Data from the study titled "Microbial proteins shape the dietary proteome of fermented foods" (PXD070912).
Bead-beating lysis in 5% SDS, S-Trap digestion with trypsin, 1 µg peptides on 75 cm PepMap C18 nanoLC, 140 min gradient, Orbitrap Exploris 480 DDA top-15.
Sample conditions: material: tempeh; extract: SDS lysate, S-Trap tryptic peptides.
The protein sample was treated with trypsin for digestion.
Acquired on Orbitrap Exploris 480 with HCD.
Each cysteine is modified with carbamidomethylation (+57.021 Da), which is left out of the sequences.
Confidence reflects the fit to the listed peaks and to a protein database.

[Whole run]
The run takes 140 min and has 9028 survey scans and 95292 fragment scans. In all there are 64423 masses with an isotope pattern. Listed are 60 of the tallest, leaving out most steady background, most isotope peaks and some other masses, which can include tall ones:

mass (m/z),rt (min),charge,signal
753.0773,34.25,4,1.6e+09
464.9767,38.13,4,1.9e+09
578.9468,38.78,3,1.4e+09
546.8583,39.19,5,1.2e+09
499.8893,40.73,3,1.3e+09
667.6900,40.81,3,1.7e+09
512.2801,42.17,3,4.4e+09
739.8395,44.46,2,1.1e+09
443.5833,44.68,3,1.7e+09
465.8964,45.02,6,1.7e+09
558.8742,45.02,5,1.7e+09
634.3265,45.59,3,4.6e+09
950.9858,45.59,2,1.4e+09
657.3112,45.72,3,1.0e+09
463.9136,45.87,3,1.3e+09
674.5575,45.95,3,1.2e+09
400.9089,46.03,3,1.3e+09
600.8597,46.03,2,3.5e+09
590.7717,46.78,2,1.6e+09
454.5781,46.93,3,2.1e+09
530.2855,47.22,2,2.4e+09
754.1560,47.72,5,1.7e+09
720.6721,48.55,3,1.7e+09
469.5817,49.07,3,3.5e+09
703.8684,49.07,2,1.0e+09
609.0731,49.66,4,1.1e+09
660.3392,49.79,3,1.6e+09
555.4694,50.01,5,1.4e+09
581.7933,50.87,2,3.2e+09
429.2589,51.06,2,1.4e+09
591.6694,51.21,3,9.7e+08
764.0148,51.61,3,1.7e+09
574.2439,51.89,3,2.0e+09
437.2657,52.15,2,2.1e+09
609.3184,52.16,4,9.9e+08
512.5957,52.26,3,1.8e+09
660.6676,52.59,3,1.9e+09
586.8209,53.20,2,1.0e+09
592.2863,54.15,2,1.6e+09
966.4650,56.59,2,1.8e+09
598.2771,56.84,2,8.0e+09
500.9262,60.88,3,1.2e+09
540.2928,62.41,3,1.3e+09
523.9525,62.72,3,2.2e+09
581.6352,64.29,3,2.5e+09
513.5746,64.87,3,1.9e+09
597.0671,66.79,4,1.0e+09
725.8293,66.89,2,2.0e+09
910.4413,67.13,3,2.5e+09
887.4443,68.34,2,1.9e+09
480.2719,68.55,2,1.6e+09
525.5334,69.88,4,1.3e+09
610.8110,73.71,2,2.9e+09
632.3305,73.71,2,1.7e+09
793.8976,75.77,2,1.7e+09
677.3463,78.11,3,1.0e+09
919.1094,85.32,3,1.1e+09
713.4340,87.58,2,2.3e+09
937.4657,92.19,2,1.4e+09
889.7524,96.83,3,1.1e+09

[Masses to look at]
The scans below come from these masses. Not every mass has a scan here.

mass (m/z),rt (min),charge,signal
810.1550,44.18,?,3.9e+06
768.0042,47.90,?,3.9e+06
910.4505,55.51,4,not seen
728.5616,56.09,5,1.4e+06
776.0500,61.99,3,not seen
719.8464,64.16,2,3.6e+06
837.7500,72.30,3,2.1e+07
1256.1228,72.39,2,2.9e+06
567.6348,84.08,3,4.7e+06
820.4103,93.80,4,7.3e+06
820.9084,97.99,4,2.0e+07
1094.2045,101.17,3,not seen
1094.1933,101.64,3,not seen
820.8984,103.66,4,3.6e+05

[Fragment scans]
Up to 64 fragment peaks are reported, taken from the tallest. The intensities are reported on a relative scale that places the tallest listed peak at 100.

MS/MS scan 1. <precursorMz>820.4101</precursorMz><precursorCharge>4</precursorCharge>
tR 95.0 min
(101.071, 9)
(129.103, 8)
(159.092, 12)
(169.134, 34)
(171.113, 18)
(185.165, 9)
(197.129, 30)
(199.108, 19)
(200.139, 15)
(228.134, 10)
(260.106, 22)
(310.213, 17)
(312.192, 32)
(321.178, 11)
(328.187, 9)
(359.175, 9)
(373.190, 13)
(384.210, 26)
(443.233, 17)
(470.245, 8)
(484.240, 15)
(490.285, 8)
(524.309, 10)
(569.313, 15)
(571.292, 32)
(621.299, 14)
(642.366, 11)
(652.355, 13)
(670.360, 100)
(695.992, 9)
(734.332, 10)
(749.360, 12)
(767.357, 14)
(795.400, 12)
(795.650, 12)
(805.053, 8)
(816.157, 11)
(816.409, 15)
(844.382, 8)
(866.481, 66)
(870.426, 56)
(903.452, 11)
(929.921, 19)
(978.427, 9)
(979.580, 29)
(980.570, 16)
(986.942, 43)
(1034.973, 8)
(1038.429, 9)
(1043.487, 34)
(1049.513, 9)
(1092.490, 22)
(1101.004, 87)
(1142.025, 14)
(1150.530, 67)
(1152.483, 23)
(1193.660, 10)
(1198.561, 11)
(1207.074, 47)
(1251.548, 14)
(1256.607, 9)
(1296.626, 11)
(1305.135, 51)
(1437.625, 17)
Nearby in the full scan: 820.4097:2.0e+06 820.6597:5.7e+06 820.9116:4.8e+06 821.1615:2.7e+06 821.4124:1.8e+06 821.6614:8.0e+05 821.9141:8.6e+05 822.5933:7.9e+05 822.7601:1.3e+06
Peak identities: 101.07 -> Imm-Q | 129.10 -> y1-H2O | 159.09 -> Imm-W | 169.13 -> int. VP-CO | 171.11 -> a2 | 197.13 -> int. VP | 199.11 -> b2 | 200.14 -> int. QV-CO | 228.13 -> int. QV | 260.11 -> int. MQ | 310.21 -> int. PVL | 312.19 -> b3 | 321.18 -> y3 | 328.19 -> int. LVD | 359.18 -> int. MQV | 373.19 -> int. LMQ | 443.23 -> b4 | 470.25 -> int. PLMQ | 484.24 -> y4 | 524.31 -> int. PVLVD | 569.31 -> int. PLMQV | 571.29 -> b5 | 621.30 -> y5 | 642.37 -> a6 | 652.36 -> b6-H2O | 670.36 -> b6 | 695.99 -> y17 3+ | 734.33 -> y18 3+ | 749.36 -> y6 | 767.36 -> y19 3+ | 805.05 -> y20 3+ | 816.16 -> p-NH3 4+ | 816.41 -> p-NH3 4+ M+1 | 844.38 -> y13 2+ | 866.48 -> b8 | 870.43 -> y22 3+ | 903.45 -> y23 3+ | 929.92 -> y15 2+ | 978.43 -> y16-NH3 2+ | 986.94 -> y16 2+ | 1034.97 -> y17-NH3 2+ | 1038.43 -> y8 | 1043.49 -> y17 2+ | 1092.49 -> y18-NH3 2+ | 1101.00 -> y18 2+ | 1142.03 -> y19-NH3 2+ | 1150.53 -> y19 2+ | 1152.48 -> y9 | 1193.66 -> b11 | 1198.56 -> y20-NH3 2+ | 1207.07 -> y20 2+ | 1251.55 -> y10 | 1256.61 -> y21 2+ | 1296.63 -> y22-NH3 2+ | 1305.14 -> y22 2+ | 1437.63 -> y11
Candidates, best first:
* TPLMQVPVLVDLNGNHLWVNCEQHYSSK | 99%

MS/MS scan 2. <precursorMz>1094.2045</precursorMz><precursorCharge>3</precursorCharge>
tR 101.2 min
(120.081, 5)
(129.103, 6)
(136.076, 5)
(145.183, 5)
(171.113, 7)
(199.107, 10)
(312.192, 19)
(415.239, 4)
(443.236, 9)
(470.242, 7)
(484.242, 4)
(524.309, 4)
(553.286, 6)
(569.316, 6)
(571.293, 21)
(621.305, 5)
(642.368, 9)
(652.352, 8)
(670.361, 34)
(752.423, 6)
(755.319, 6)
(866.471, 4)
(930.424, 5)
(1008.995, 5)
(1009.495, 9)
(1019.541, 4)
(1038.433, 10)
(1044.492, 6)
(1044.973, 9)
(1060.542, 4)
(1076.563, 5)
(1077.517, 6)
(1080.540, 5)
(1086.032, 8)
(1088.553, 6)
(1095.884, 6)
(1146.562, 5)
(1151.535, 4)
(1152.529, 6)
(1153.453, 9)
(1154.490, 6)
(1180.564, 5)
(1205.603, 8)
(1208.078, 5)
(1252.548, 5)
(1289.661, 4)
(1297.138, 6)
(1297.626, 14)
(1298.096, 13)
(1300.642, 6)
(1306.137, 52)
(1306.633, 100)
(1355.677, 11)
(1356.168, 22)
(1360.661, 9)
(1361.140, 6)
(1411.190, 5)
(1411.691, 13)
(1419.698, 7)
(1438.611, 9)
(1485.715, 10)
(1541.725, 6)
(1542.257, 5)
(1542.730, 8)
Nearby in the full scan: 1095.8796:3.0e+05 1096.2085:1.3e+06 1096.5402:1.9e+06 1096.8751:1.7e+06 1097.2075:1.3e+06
Relative to scan 1, the neutral mass is about 1.98 Da heavier. Shared peaks include scan 1's b3, b4, b5, b6, b8, y4, y5 and y8. Moved by the same mass, divided by the ion's charge: that scan's y19 2+ to 1151.54, y20 2+ to 1208.08, y22 2+ to 1306.14.
Peak identities: 129.10 -> y1-H2O | 136.08 -> Imm-Y | 171.11 -> a2 | 199.11 -> b2 | 312.19 -> b3 | 415.24 -> a4 | 443.24 -> b4 | 470.24 -> int. PLMQ | 484.24 -> y4 | 524.31 -> int. PVLVD | 553.29 -> b5-H2O | 569.32 -> int. PLMQV | 571.29 -> b5 | 621.31 -> y5 | 642.37 -> a6 | 652.35 -> b6-H2O | 670.36 -> b6 | 866.47 -> b8 | 930.42 -> y15 2+ | 1038.43 -> y8 | 1151.54 -> y19 2+ | 1153.45 -> y9 | 1208.08 -> y20 2+ | 1252.55 -> y10 | 1297.63 -> y22-NH3 2+ | 1306.14 -> y22 2+ | 1306.63 -> y22 2+ M+1 | 1411.19 -> y24-NH3 2+ | 1411.69 -> y24-NH3 2+ M+1 | 1419.70 -> y24 2+ | 1438.61 -> y11 | 1541.73 -> y26 2+
Candidates, best first:
* TPLMQVPVLVDLN[+0.9840]GNHLWVN[+0.9840]CEQHYSSK | 85%
* TPLMQVPVLVDLNGN[+0.9840]HLWVN[+0.9840]CEQHYSSK | 5%

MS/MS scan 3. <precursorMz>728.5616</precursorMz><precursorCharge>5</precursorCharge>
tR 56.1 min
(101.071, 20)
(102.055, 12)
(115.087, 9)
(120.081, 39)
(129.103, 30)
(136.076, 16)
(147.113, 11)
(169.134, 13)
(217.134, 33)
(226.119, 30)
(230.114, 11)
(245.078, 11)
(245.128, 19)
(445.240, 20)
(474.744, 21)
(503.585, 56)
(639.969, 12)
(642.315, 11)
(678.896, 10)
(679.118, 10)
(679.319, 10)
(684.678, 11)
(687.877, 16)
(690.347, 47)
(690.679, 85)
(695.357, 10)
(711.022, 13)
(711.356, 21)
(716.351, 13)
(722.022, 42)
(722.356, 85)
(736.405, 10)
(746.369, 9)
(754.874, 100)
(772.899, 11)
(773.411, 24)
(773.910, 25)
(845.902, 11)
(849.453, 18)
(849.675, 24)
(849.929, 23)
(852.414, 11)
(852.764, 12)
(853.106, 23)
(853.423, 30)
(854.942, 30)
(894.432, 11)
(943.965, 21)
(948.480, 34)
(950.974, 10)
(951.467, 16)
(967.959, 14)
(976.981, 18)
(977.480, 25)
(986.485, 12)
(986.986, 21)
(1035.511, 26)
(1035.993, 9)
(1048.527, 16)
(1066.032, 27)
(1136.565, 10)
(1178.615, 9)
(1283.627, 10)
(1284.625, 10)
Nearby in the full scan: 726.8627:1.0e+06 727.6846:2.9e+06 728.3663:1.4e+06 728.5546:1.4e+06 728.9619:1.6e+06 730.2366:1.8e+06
Peak identities: 101.07 -> Imm-Q | 102.06 -> Imm-E | 120.08 -> Imm-F | 129.10 -> y1-H2O | 136.08 -> Imm-Y | 147.11 -> y1 | 217.13 -> a2 | 245.13 -> b2 | 445.24 -> y4 | 474.74 -> y8 2+ | 503.59 -> y13 3+ | 642.32 -> y11 2+ | 711.02 -> b19 3+ | 711.36 -> b19 3+ M+1 | 736.41 -> y6 | 746.37 -> y13-NH3 2+ | 754.87 -> y13 2+ | 852.76 -> y23 3+ | 853.11 -> y23 3+ M+1 | 948.48 -> y8 | 967.96 -> b17 2+ | 1035.51 -> y9 | 1066.03 -> b19 2+ | 1136.57 -> y10 | 1283.63 -> y11 | 1284.63 -> y11 M+1
Candidates, best first:
* FPPQQQQTQPGKEHAMTPVPQFTSPDYKPSNK | 90%

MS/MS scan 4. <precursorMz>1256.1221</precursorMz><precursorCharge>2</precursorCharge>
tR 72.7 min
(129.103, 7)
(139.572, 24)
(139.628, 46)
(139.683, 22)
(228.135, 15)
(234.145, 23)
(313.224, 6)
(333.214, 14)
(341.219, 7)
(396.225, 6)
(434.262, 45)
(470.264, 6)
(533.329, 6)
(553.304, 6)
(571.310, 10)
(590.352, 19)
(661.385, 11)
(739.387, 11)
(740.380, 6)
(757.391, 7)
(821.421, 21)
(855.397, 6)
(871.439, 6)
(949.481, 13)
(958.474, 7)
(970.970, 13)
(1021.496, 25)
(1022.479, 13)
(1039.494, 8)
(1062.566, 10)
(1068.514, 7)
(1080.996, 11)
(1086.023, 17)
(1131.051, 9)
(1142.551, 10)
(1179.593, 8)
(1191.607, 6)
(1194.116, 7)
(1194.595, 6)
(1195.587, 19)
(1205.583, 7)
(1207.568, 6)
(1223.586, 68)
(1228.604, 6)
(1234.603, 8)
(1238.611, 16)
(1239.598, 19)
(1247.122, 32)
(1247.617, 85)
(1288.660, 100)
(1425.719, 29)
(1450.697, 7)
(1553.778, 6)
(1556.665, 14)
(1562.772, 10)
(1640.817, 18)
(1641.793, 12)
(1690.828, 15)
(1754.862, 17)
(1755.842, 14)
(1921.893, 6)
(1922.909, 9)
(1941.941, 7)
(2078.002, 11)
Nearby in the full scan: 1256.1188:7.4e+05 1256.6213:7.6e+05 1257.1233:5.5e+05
Peak identities: 129.10 -> y1-H2O | 228.14 -> b3 | 234.15 -> y2 | 313.22 -> a4 | 333.21 -> y3 | 341.22 -> b4 | 434.26 -> y4 | 470.26 -> b5 | 533.33 -> y5 | 553.30 -> b6-H2O | 571.31 -> b6 | 590.35 -> y6 | 661.39 -> y7 | 739.39 -> b7-H2O | 757.39 -> b7 | 821.42 -> y8 | 871.44 -> b8 | 949.48 -> y9 | 958.47 -> b9 | 970.97 -> y17 2+ | 1021.50 -> y18 2+ | 1039.49 -> b19 2+ | 1062.57 -> y10 | 1068.51 -> b10-H2O | 1086.02 -> y19 2+ | 1131.05 -> b21-NH3 2+ | 1142.55 -> y20 2+ | 1191.61 -> y11 | 1195.59 -> a11 | 1205.58 -> b11-H2O | 1223.59 -> b11 | 1247.12 -> p-H2O 2+ | 1247.62 -> p-NH3 2+ | 1288.66 -> y12 | 1425.72 -> y13 | 1553.78 -> y14 | 1562.77 -> b14 | 1640.82 -> y15 | 1690.83 -> b15 | 1754.86 -> y16 | 1921.89 -> b17 | 1922.91 -> y17-H2O | 2078.00 -> b19
Candidates, best first:
* GGLIETWNSQHPELQCAGVTVSK | 99%

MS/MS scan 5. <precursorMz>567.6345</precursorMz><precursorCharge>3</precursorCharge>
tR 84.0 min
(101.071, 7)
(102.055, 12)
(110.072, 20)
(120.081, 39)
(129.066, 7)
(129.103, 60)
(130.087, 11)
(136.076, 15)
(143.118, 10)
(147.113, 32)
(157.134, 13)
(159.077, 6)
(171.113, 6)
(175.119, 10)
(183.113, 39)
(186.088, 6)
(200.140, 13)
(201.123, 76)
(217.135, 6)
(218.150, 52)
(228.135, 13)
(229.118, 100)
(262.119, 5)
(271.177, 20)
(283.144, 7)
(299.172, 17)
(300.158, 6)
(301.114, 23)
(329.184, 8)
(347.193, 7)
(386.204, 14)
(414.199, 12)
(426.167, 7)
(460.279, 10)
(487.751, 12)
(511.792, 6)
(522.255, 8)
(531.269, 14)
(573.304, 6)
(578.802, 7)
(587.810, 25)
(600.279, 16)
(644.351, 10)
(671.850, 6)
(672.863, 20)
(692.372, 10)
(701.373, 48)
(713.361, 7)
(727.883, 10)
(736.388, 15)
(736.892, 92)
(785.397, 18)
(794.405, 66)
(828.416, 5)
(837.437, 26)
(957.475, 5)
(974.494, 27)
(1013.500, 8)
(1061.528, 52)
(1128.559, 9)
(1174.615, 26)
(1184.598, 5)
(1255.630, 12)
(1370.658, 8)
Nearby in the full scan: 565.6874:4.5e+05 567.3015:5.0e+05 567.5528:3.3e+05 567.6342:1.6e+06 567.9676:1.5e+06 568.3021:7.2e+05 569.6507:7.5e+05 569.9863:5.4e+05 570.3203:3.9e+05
Peak identities: 101.07 -> int. AG-CO | 102.06 -> Imm-E | 110.07 -> Imm-H | 120.08 -> Imm-F | 129.07 -> int. AG | 129.10 -> y1-H2O | 130.09 -> y1-NH3 | 143.12 -> int. GI-CO | 147.11 -> y1 | 171.11 -> int. GI | 186.09 -> int. AGG | 200.14 -> y2-H2O | 201.12 -> a2 | 218.15 -> y2 | 228.14 -> int. GGI | 229.12 -> b2 | 299.17 -> int. AGGI | 300.16 -> b3 | 301.11 -> int. DAGG | 329.18 -> y3-H2O | 347.19 -> y3 | 386.20 -> a5 | 414.20 -> b5 | 460.28 -> y4 | 487.75 -> y8 2+ | 531.27 -> y9 2+ | 578.80 -> y10-H2O 2+ | 587.81 -> y10 2+ | 644.35 -> y11 2+ | 672.86 -> y12 2+ | 692.37 -> y13-H2O 2+ | 701.37 -> y13 2+ | 727.88 -> y14-H2O 2+ | 736.39 -> y6 | 736.89 -> y14 2+ | 785.40 -> y15-H2O 2+ | 794.41 -> y15 2+ | 837.44 -> y7 | 957.48 -> y8-NH3 | 974.49 -> y8 | 1061.53 -> y9 | 1174.62 -> y10
Candidates, best first:
* LDAGGILSHTFELEAK | 50%
* LDAGGIISHTFELEAK | 50%

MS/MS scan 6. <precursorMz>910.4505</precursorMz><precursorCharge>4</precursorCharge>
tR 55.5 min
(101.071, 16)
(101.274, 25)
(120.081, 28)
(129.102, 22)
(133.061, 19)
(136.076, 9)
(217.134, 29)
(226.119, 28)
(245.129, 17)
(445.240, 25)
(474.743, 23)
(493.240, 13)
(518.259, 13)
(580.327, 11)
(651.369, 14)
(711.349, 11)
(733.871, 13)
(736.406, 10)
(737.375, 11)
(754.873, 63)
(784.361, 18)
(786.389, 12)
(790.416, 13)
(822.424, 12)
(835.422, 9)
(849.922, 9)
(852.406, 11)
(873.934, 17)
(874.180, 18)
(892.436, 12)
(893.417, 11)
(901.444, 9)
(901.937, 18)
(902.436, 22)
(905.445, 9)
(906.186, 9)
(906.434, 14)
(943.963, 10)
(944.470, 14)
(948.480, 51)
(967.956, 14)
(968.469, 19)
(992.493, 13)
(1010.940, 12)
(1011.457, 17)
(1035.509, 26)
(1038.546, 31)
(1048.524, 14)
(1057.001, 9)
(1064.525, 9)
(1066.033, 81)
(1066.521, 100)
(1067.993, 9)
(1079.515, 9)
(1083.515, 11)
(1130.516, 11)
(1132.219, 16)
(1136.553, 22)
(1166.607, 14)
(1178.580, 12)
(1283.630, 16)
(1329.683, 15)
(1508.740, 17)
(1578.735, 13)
The same neutral mass as scan 3, in a different charge state. The peaks in common include that scan's y4, y6, y8, y8 2+, y9, y10, y11 and y13 2+.
Peak identities: 101.07 -> Imm-Q | 120.08 -> Imm-F | 129.10 -> y1-H2O | 136.08 -> Imm-Y | 217.13 -> a2 | 226.12 -> int. PQ | 245.13 -> b2 | 445.24 -> y4 | 474.74 -> y8 2+ | 518.26 -> y9 2+ | 736.41 -> y6 | 754.87 -> y13 2+ | 906.19 -> p-NH3 4+ | 906.43 -> p-NH3 4+ M+1 | 948.48 -> y8 | 967.96 -> b17 2+ | 968.47 -> b26 3+ | 1035.51 -> y9 | 1064.53 -> y19-NH3 2+ | 1066.03 -> b19 2+ | 1083.52 -> b9 | 1132.22 -> y30 3+ | 1136.55 -> y10 | 1178.58 -> b21 2+ | 1283.63 -> y11 | 1508.74 -> y13
Candidates, best first:
* FPPQQQQTQPGKEHAMTPVPQFTSPDYKPSNK | 90%

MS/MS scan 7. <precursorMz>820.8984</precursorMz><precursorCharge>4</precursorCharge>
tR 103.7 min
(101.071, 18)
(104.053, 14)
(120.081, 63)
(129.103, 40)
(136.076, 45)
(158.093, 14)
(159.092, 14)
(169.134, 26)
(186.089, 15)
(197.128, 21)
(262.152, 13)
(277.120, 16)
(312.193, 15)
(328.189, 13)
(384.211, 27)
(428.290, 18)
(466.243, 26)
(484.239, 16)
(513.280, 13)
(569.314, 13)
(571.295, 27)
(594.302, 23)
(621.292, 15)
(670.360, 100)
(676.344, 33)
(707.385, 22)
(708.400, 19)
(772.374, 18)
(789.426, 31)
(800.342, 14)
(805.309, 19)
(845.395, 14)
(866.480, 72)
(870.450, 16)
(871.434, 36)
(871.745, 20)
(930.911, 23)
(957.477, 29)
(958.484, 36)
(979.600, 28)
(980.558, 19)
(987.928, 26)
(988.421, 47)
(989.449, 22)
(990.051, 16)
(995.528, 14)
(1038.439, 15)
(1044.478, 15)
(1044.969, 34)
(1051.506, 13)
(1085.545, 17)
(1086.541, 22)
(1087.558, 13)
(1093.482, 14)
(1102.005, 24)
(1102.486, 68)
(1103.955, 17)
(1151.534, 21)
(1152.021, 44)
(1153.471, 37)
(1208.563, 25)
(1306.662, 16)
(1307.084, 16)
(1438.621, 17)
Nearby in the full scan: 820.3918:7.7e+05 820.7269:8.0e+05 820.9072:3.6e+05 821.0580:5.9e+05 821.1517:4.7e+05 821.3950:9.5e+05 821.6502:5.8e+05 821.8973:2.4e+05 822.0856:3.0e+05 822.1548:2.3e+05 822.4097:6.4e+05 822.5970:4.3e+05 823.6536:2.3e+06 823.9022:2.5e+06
The same neutral mass as scan 2, at another charge, but 2 min later. A modification may sit on another residue here, which would move the fragments between the two sites. The peaks in common include scan 2's b6, b8, y4, y5, y8, y9, y11 and y19 2+.
Peak identities: 101.07 -> Imm-Q | 104.05 -> Imm-M | 129.10 -> y1-H2O | 136.08 -> Imm-Y | 159.09 -> Imm-W | 312.19 -> b3 | 328.19 -> int. LVD | 484.24 -> y4 | 569.31 -> int. PLMQV | 571.30 -> b5 | 621.29 -> y5 | 670.36 -> b6 | 866.48 -> b8 | 930.91 -> y15 2+ | 987.93 -> y16 2+ | 1038.44 -> y8 | 1044.48 -> y17 2+ | 1093.48 -> y18-NH3 2+ | 1102.01 -> y18 2+ | 1151.53 -> y19 2+ | 1153.47 -> y9 | 1438.62 -> y11
Candidates, best first:
* TPLMQVPVLVDLNGN[+0.9840]HLWVN[+0.9840]CEQHYSSK | 65%
* TPLMQVPVLVDLN[+0.9840]GNHLWVN[+0.9840]CEQHYSSK | 20%
* anything else | 15%

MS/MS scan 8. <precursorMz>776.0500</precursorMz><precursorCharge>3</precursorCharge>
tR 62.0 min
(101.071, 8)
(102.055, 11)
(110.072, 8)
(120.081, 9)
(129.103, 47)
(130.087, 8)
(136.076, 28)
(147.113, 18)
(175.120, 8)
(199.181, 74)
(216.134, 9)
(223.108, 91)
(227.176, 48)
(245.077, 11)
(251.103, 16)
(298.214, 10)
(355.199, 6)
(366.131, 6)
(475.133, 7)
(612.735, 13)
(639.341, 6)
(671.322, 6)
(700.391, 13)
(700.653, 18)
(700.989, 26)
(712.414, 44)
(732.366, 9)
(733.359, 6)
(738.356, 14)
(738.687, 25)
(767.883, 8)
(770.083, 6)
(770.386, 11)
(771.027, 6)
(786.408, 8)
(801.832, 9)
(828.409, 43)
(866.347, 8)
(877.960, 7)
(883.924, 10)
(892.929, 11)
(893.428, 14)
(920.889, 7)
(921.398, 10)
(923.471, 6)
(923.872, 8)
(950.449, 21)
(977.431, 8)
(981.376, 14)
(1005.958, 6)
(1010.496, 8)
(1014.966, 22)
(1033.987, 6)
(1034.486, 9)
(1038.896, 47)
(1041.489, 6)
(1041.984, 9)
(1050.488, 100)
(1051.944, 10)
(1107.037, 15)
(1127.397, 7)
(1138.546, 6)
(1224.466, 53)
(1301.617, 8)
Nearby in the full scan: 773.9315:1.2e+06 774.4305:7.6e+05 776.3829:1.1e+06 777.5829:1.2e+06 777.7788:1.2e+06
Peak identities: 101.07 -> Imm-Q | 102.06 -> Imm-E | 110.07 -> Imm-H | 120.08 -> Imm-F | 129.10 -> y1-H2O | 130.09 -> y1-NH3 | 136.08 -> Imm-Y | 147.11 -> y1 | 199.18 -> a2 | 227.18 -> b2 | 245.08 -> int. ED | 298.21 -> b3 | 355.20 -> int. PEK | 639.34 -> y5 | 671.32 -> b6 | 738.36 -> y18 3+ | 738.69 -> y18 3+ M+1 | 770.39 -> p-NH3 3+ | 786.41 -> y6 | 828.41 -> y13 2+ | 883.92 -> y14-H2O 2+ | 892.93 -> y14 2+ | 893.43 -> y14 2+ M+1 | 923.47 -> y7 | 950.45 -> y15 2+ | 1005.96 -> y16-H2O 2+ | 1010.50 -> y8 | 1014.97 -> y16 2+ | 1033.99 -> b17 2+ | 1034.49 -> b17 2+ M+1 | 1041.49 -> y17-H2O 2+ | 1041.98 -> y17-NH3 2+ | 1050.49 -> y17 2+ | 1107.04 -> y18 2+ | 1138.55 -> y9 | 1301.62 -> y10
Candidates, best first:
* ILAEDEPEKYQSHFSEYIK | 99%

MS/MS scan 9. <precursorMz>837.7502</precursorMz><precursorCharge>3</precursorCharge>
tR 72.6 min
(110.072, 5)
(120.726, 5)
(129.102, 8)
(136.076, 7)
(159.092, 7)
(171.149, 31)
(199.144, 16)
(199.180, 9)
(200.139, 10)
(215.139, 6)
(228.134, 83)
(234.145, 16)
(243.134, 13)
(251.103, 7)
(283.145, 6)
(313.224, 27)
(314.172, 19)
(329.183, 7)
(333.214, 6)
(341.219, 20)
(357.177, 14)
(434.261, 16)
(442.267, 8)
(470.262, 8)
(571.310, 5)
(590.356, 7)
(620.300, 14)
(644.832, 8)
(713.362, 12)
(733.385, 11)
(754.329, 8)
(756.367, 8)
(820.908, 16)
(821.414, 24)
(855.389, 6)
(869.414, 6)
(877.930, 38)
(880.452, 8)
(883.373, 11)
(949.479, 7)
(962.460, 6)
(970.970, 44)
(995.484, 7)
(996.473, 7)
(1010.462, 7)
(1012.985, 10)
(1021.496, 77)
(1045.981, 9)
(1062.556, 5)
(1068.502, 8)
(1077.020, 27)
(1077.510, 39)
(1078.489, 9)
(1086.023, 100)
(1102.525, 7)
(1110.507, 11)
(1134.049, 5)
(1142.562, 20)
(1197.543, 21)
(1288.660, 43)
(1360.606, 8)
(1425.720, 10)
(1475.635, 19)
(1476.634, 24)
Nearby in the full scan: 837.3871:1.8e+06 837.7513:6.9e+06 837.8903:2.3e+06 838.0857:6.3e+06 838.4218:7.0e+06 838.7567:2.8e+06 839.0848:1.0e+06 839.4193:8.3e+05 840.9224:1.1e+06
Same neutral mass as scan 4, in a different charge state and at about the same time. Shared peaks include that scan's y9, y10, y12, y13, y17 2+, y18 2+, y19 2+ and y20 2+.
Peak identities: 110.07 -> Imm-H | 129.10 -> y1-H2O | 159.09 -> Imm-W | 200.14 -> a3 | 215.14 -> int. IE-CO | 228.13 -> b3 | 234.15 -> y2 | 243.13 -> int. IE | 313.22 -> a4 | 329.18 -> int. AGVT | 333.21 -> y3 | 341.22 -> b4 | 434.26 -> y4 | 442.27 -> a5 | 470.26 -> b5 | 571.31 -> b6 | 590.36 -> y6 | 644.83 -> y12 2+ | 713.36 -> y13 2+ | 820.91 -> y15 2+ | 821.41 -> y8 | 869.41 -> y16-NH3 2+ | 877.93 -> y16 2+ | 949.48 -> y9 | 962.46 -> y17-NH3 2+ | 970.97 -> y17 2+ | 1012.99 -> y18-NH3 2+ | 1021.50 -> y18 2+ | 1062.56 -> y10 | 1077.02 -> y19-H2O 2+ | 1077.51 -> y19-NH3 2+ | 1086.02 -> y19 2+ | 1134.05 -> y20-NH3 2+ | 1142.56 -> y20 2+ | 1288.66 -> y12 | 1425.72 -> y13
Candidates, best first:
* GGLIETWNSQHPELQCAGVTVSK | 99%

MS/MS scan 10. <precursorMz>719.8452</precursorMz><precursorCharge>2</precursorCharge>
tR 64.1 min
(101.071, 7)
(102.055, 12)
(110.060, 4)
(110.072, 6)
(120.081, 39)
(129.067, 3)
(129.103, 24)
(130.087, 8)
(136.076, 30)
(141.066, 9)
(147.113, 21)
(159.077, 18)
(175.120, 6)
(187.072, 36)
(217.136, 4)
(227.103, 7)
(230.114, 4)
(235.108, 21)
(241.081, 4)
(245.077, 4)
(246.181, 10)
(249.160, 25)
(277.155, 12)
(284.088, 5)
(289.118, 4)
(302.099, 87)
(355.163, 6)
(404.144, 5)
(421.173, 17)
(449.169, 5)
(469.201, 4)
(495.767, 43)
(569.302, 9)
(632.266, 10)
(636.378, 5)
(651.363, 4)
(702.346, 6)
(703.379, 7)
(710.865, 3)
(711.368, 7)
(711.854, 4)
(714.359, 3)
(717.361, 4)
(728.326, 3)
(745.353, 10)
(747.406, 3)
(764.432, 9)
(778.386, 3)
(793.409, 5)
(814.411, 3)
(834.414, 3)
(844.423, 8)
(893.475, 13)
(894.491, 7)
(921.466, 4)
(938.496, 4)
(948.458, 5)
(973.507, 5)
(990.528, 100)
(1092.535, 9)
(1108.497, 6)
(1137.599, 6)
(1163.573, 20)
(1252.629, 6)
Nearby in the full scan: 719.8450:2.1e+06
Peak identities: 101.07 -> Imm-Q | 102.06 -> Imm-E | 120.08 -> Imm-F | 129.10 -> y1-H2O | 130.09 -> y1-NH3 | 136.08 -> Imm-Y | 147.11 -> y1 | 159.08 -> a2 | 187.07 -> b2 | 227.10 -> int. PE | 245.08 -> int. ED | 246.18 -> y2 | 249.16 -> int. YI-CO | 277.16 -> int. YI | 284.09 -> b3-H2O | 302.10 -> b3 | 355.16 -> int. PEQ | 421.17 -> a4 | 449.17 -> b4 | 495.77 -> y8 2+ | 569.30 -> y9 2+ | 632.27 -> int. PEQNY | 636.38 -> y5 | 745.35 -> int. PEQNYI | 747.41 -> y6-NH3 | 764.43 -> y6 | 893.48 -> y7 | 973.51 -> y8-NH3 | 990.53 -> y8 | 1137.60 -> y9 | 1252.63 -> y10
Candidates, best first:
* GEDFPEQNYIVK | 99%

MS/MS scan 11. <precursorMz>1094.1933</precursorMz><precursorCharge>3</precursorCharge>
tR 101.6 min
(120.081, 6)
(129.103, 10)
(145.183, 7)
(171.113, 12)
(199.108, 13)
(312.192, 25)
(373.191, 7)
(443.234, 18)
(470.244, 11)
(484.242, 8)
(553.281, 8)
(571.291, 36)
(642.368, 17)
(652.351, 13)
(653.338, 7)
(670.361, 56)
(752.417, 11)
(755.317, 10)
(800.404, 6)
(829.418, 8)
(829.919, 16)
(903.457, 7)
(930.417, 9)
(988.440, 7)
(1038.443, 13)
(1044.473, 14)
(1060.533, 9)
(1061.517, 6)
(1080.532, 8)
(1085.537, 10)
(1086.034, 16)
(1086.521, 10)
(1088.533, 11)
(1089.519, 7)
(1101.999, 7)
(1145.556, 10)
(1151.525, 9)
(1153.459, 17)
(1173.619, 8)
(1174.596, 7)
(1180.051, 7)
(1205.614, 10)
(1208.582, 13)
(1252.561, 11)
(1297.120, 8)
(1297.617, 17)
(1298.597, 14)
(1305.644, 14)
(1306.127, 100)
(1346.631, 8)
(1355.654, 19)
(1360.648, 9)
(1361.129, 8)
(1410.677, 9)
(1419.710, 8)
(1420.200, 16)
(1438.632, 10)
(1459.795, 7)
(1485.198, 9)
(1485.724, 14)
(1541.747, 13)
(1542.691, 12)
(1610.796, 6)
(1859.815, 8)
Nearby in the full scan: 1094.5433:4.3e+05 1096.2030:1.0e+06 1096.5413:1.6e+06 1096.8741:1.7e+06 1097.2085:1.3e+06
The same precursor as scan 2 and at about the same time. Recurring here: scan 2's b6, y4, y8, y9, y15 2+, y19 2+, y22 2+ and y26 2+.
Peak identities: 129.10 -> y1-H2O | 171.11 -> a2 | 199.11 -> b2 | 312.19 -> b3 | 373.19 -> int. LMQ | 443.23 -> b4 | 470.24 -> int. PLMQ | 484.24 -> y4 | 553.28 -> b5-H2O | 571.29 -> b5 | 642.37 -> a6 | 652.35 -> b6-H2O | 653.34 -> b6-NH3 | 670.36 -> b6 | 930.42 -> y15 2+ | 1038.44 -> y8 | 1044.47 -> y17 2+ | 1088.53 -> p-NH3 3+ | 1102.00 -> y18 2+ | 1151.53 -> y19 2+ | 1153.46 -> y9 | 1297.12 -> y22-H2O 2+ | 1297.62 -> y22-NH3 2+ | 1306.13 -> y22 2+ | 1346.63 -> y23-H2O 2+ | 1355.65 -> y23 2+ | 1410.68 -> y24-H2O 2+ | 1485.20 -> y25 2+ | 1541.75 -> y26 2+ | 1859.82 -> y15
Candidates, best first:
* TPLMQVPVLVDLN[+0.9840]GNHLWVN[+0.9840]CEQHYSSK | 85%
* anything else | 15%

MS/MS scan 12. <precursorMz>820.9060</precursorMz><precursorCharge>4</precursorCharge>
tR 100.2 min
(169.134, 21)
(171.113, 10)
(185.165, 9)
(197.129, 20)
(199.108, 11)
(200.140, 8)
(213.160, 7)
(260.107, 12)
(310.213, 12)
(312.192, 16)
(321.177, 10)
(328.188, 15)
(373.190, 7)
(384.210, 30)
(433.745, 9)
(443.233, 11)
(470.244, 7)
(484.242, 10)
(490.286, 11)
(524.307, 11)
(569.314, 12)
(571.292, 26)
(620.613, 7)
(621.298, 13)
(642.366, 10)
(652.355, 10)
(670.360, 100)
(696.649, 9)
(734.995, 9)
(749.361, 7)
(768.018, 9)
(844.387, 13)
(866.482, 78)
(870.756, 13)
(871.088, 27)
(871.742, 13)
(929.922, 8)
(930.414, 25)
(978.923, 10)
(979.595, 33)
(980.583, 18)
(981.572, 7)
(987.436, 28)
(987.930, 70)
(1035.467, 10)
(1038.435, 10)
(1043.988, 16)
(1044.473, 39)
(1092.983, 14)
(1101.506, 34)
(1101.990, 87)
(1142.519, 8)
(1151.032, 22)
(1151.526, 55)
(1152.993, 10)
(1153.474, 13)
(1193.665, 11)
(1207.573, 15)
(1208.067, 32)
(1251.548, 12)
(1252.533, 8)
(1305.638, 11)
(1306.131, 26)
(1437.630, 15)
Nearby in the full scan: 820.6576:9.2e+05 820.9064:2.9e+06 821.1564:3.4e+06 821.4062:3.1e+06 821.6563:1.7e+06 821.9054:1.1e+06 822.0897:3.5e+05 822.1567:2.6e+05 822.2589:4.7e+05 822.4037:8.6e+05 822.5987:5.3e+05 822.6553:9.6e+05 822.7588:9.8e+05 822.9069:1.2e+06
Peak identities: 169.13 -> int. VP-CO | 171.11 -> a2 | 185.17 -> int. VL-CO | 197.13 -> int. VP | 199.11 -> b2 | 213.16 -> int. VL | 260.11 -> int. MQ | 310.21 -> int. PVL | 312.19 -> b3 | 321.18 -> y3 | 328.19 -> int. LVD | 373.19 -> int. LMQ | 443.23 -> b4 | 470.24 -> int. PLMQ | 484.24 -> y4 | 524.31 -> int. PVLVD | 569.31 -> int. PLMQV | 571.29 -> b5 | 621.30 -> y5 | 642.37 -> a6 | 652.36 -> b6-H2O | 670.36 -> b6 | 749.36 -> y6 | 844.39 -> y13 2+ | 866.48 -> b8 | 870.76 -> y22 3+ | 871.09 -> y22 3+ M+1 | 929.92 -> y15 2+ | 978.92 -> y16-NH3 2+ | 987.44 -> y16 2+ | 987.93 -> y16 2+ M+1 | 1035.47 -> y17-NH3 2+ | 1038.44 -> y8 | 1043.99 -> y17 2+ | 1092.98 -> y18-NH3 2+ | 1101.51 -> y18 2+ | 1142.52 -> y19-NH3 2+ | 1151.03 -> y19 2+ | 1151.53 -> y19 2+ M+1 | 1193.67 -> b11 | 1207.57 -> y20 2+ | 1208.07 -> y20 2+ M+1 | 1251.55 -> y10 | 1305.64 -> y22 2+ | 1306.13 -> y22 2+ M+1 | 1437.63 -> y11
Candidates, best first:
* TPLMQVPVLVDLN[+0.9840]GNHLWVNCEQHYSSK as its M+1 isotope | 45%
* TPLMQVPVLVDLN[+0.9840]GN[+0.9840]HLWVNCEQHYSSK | 30%
* TPLMQVPVLVDLNGN[+0.9840]HLWVNCEQHYSSK as its M+1 isotope | 10%
* anything else | 15%

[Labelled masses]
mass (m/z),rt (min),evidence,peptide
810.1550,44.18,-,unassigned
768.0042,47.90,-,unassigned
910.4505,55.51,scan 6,FPPQQQQTQPGKEHAMTPVPQFTSPDYKPSNK
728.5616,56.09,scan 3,FPPQQQQTQPGKEHAMTPVPQFTSPDYKPSNK
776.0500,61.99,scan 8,ILAEDEPEKYQSHFSEYIK
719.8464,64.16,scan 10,GEDFPEQNYIVK
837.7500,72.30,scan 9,GGLIETWNSQHPELQCAGVTVSK
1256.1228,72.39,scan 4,GGLIETWNSQHPELQCAGVTVSK
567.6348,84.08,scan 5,LDAGGILSHTFELEAK (I or L uncertain)
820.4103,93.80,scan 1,TPLMQVPVLVDLNGNHLWVNCEQHYSSK
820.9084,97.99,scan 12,TPLMQVPVLVDLN[+0.9840]GNHLWVNCEQHYSSK as its M+1 isotope (uncertain)
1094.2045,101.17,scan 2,TPLMQVPVLVDLN[+0.9840]GNHLWVN[+0.9840]CEQHYSSK (site uncertain)
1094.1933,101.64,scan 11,TPLMQVPVLVDLN[+0.9840]GNHLWVN[+0.9840]CEQHYSSK
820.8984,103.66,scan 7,TPLMQVPVLVDLNGN[+0.9840]HLWVN[+0.9840]CEQHYSSK (site uncertain)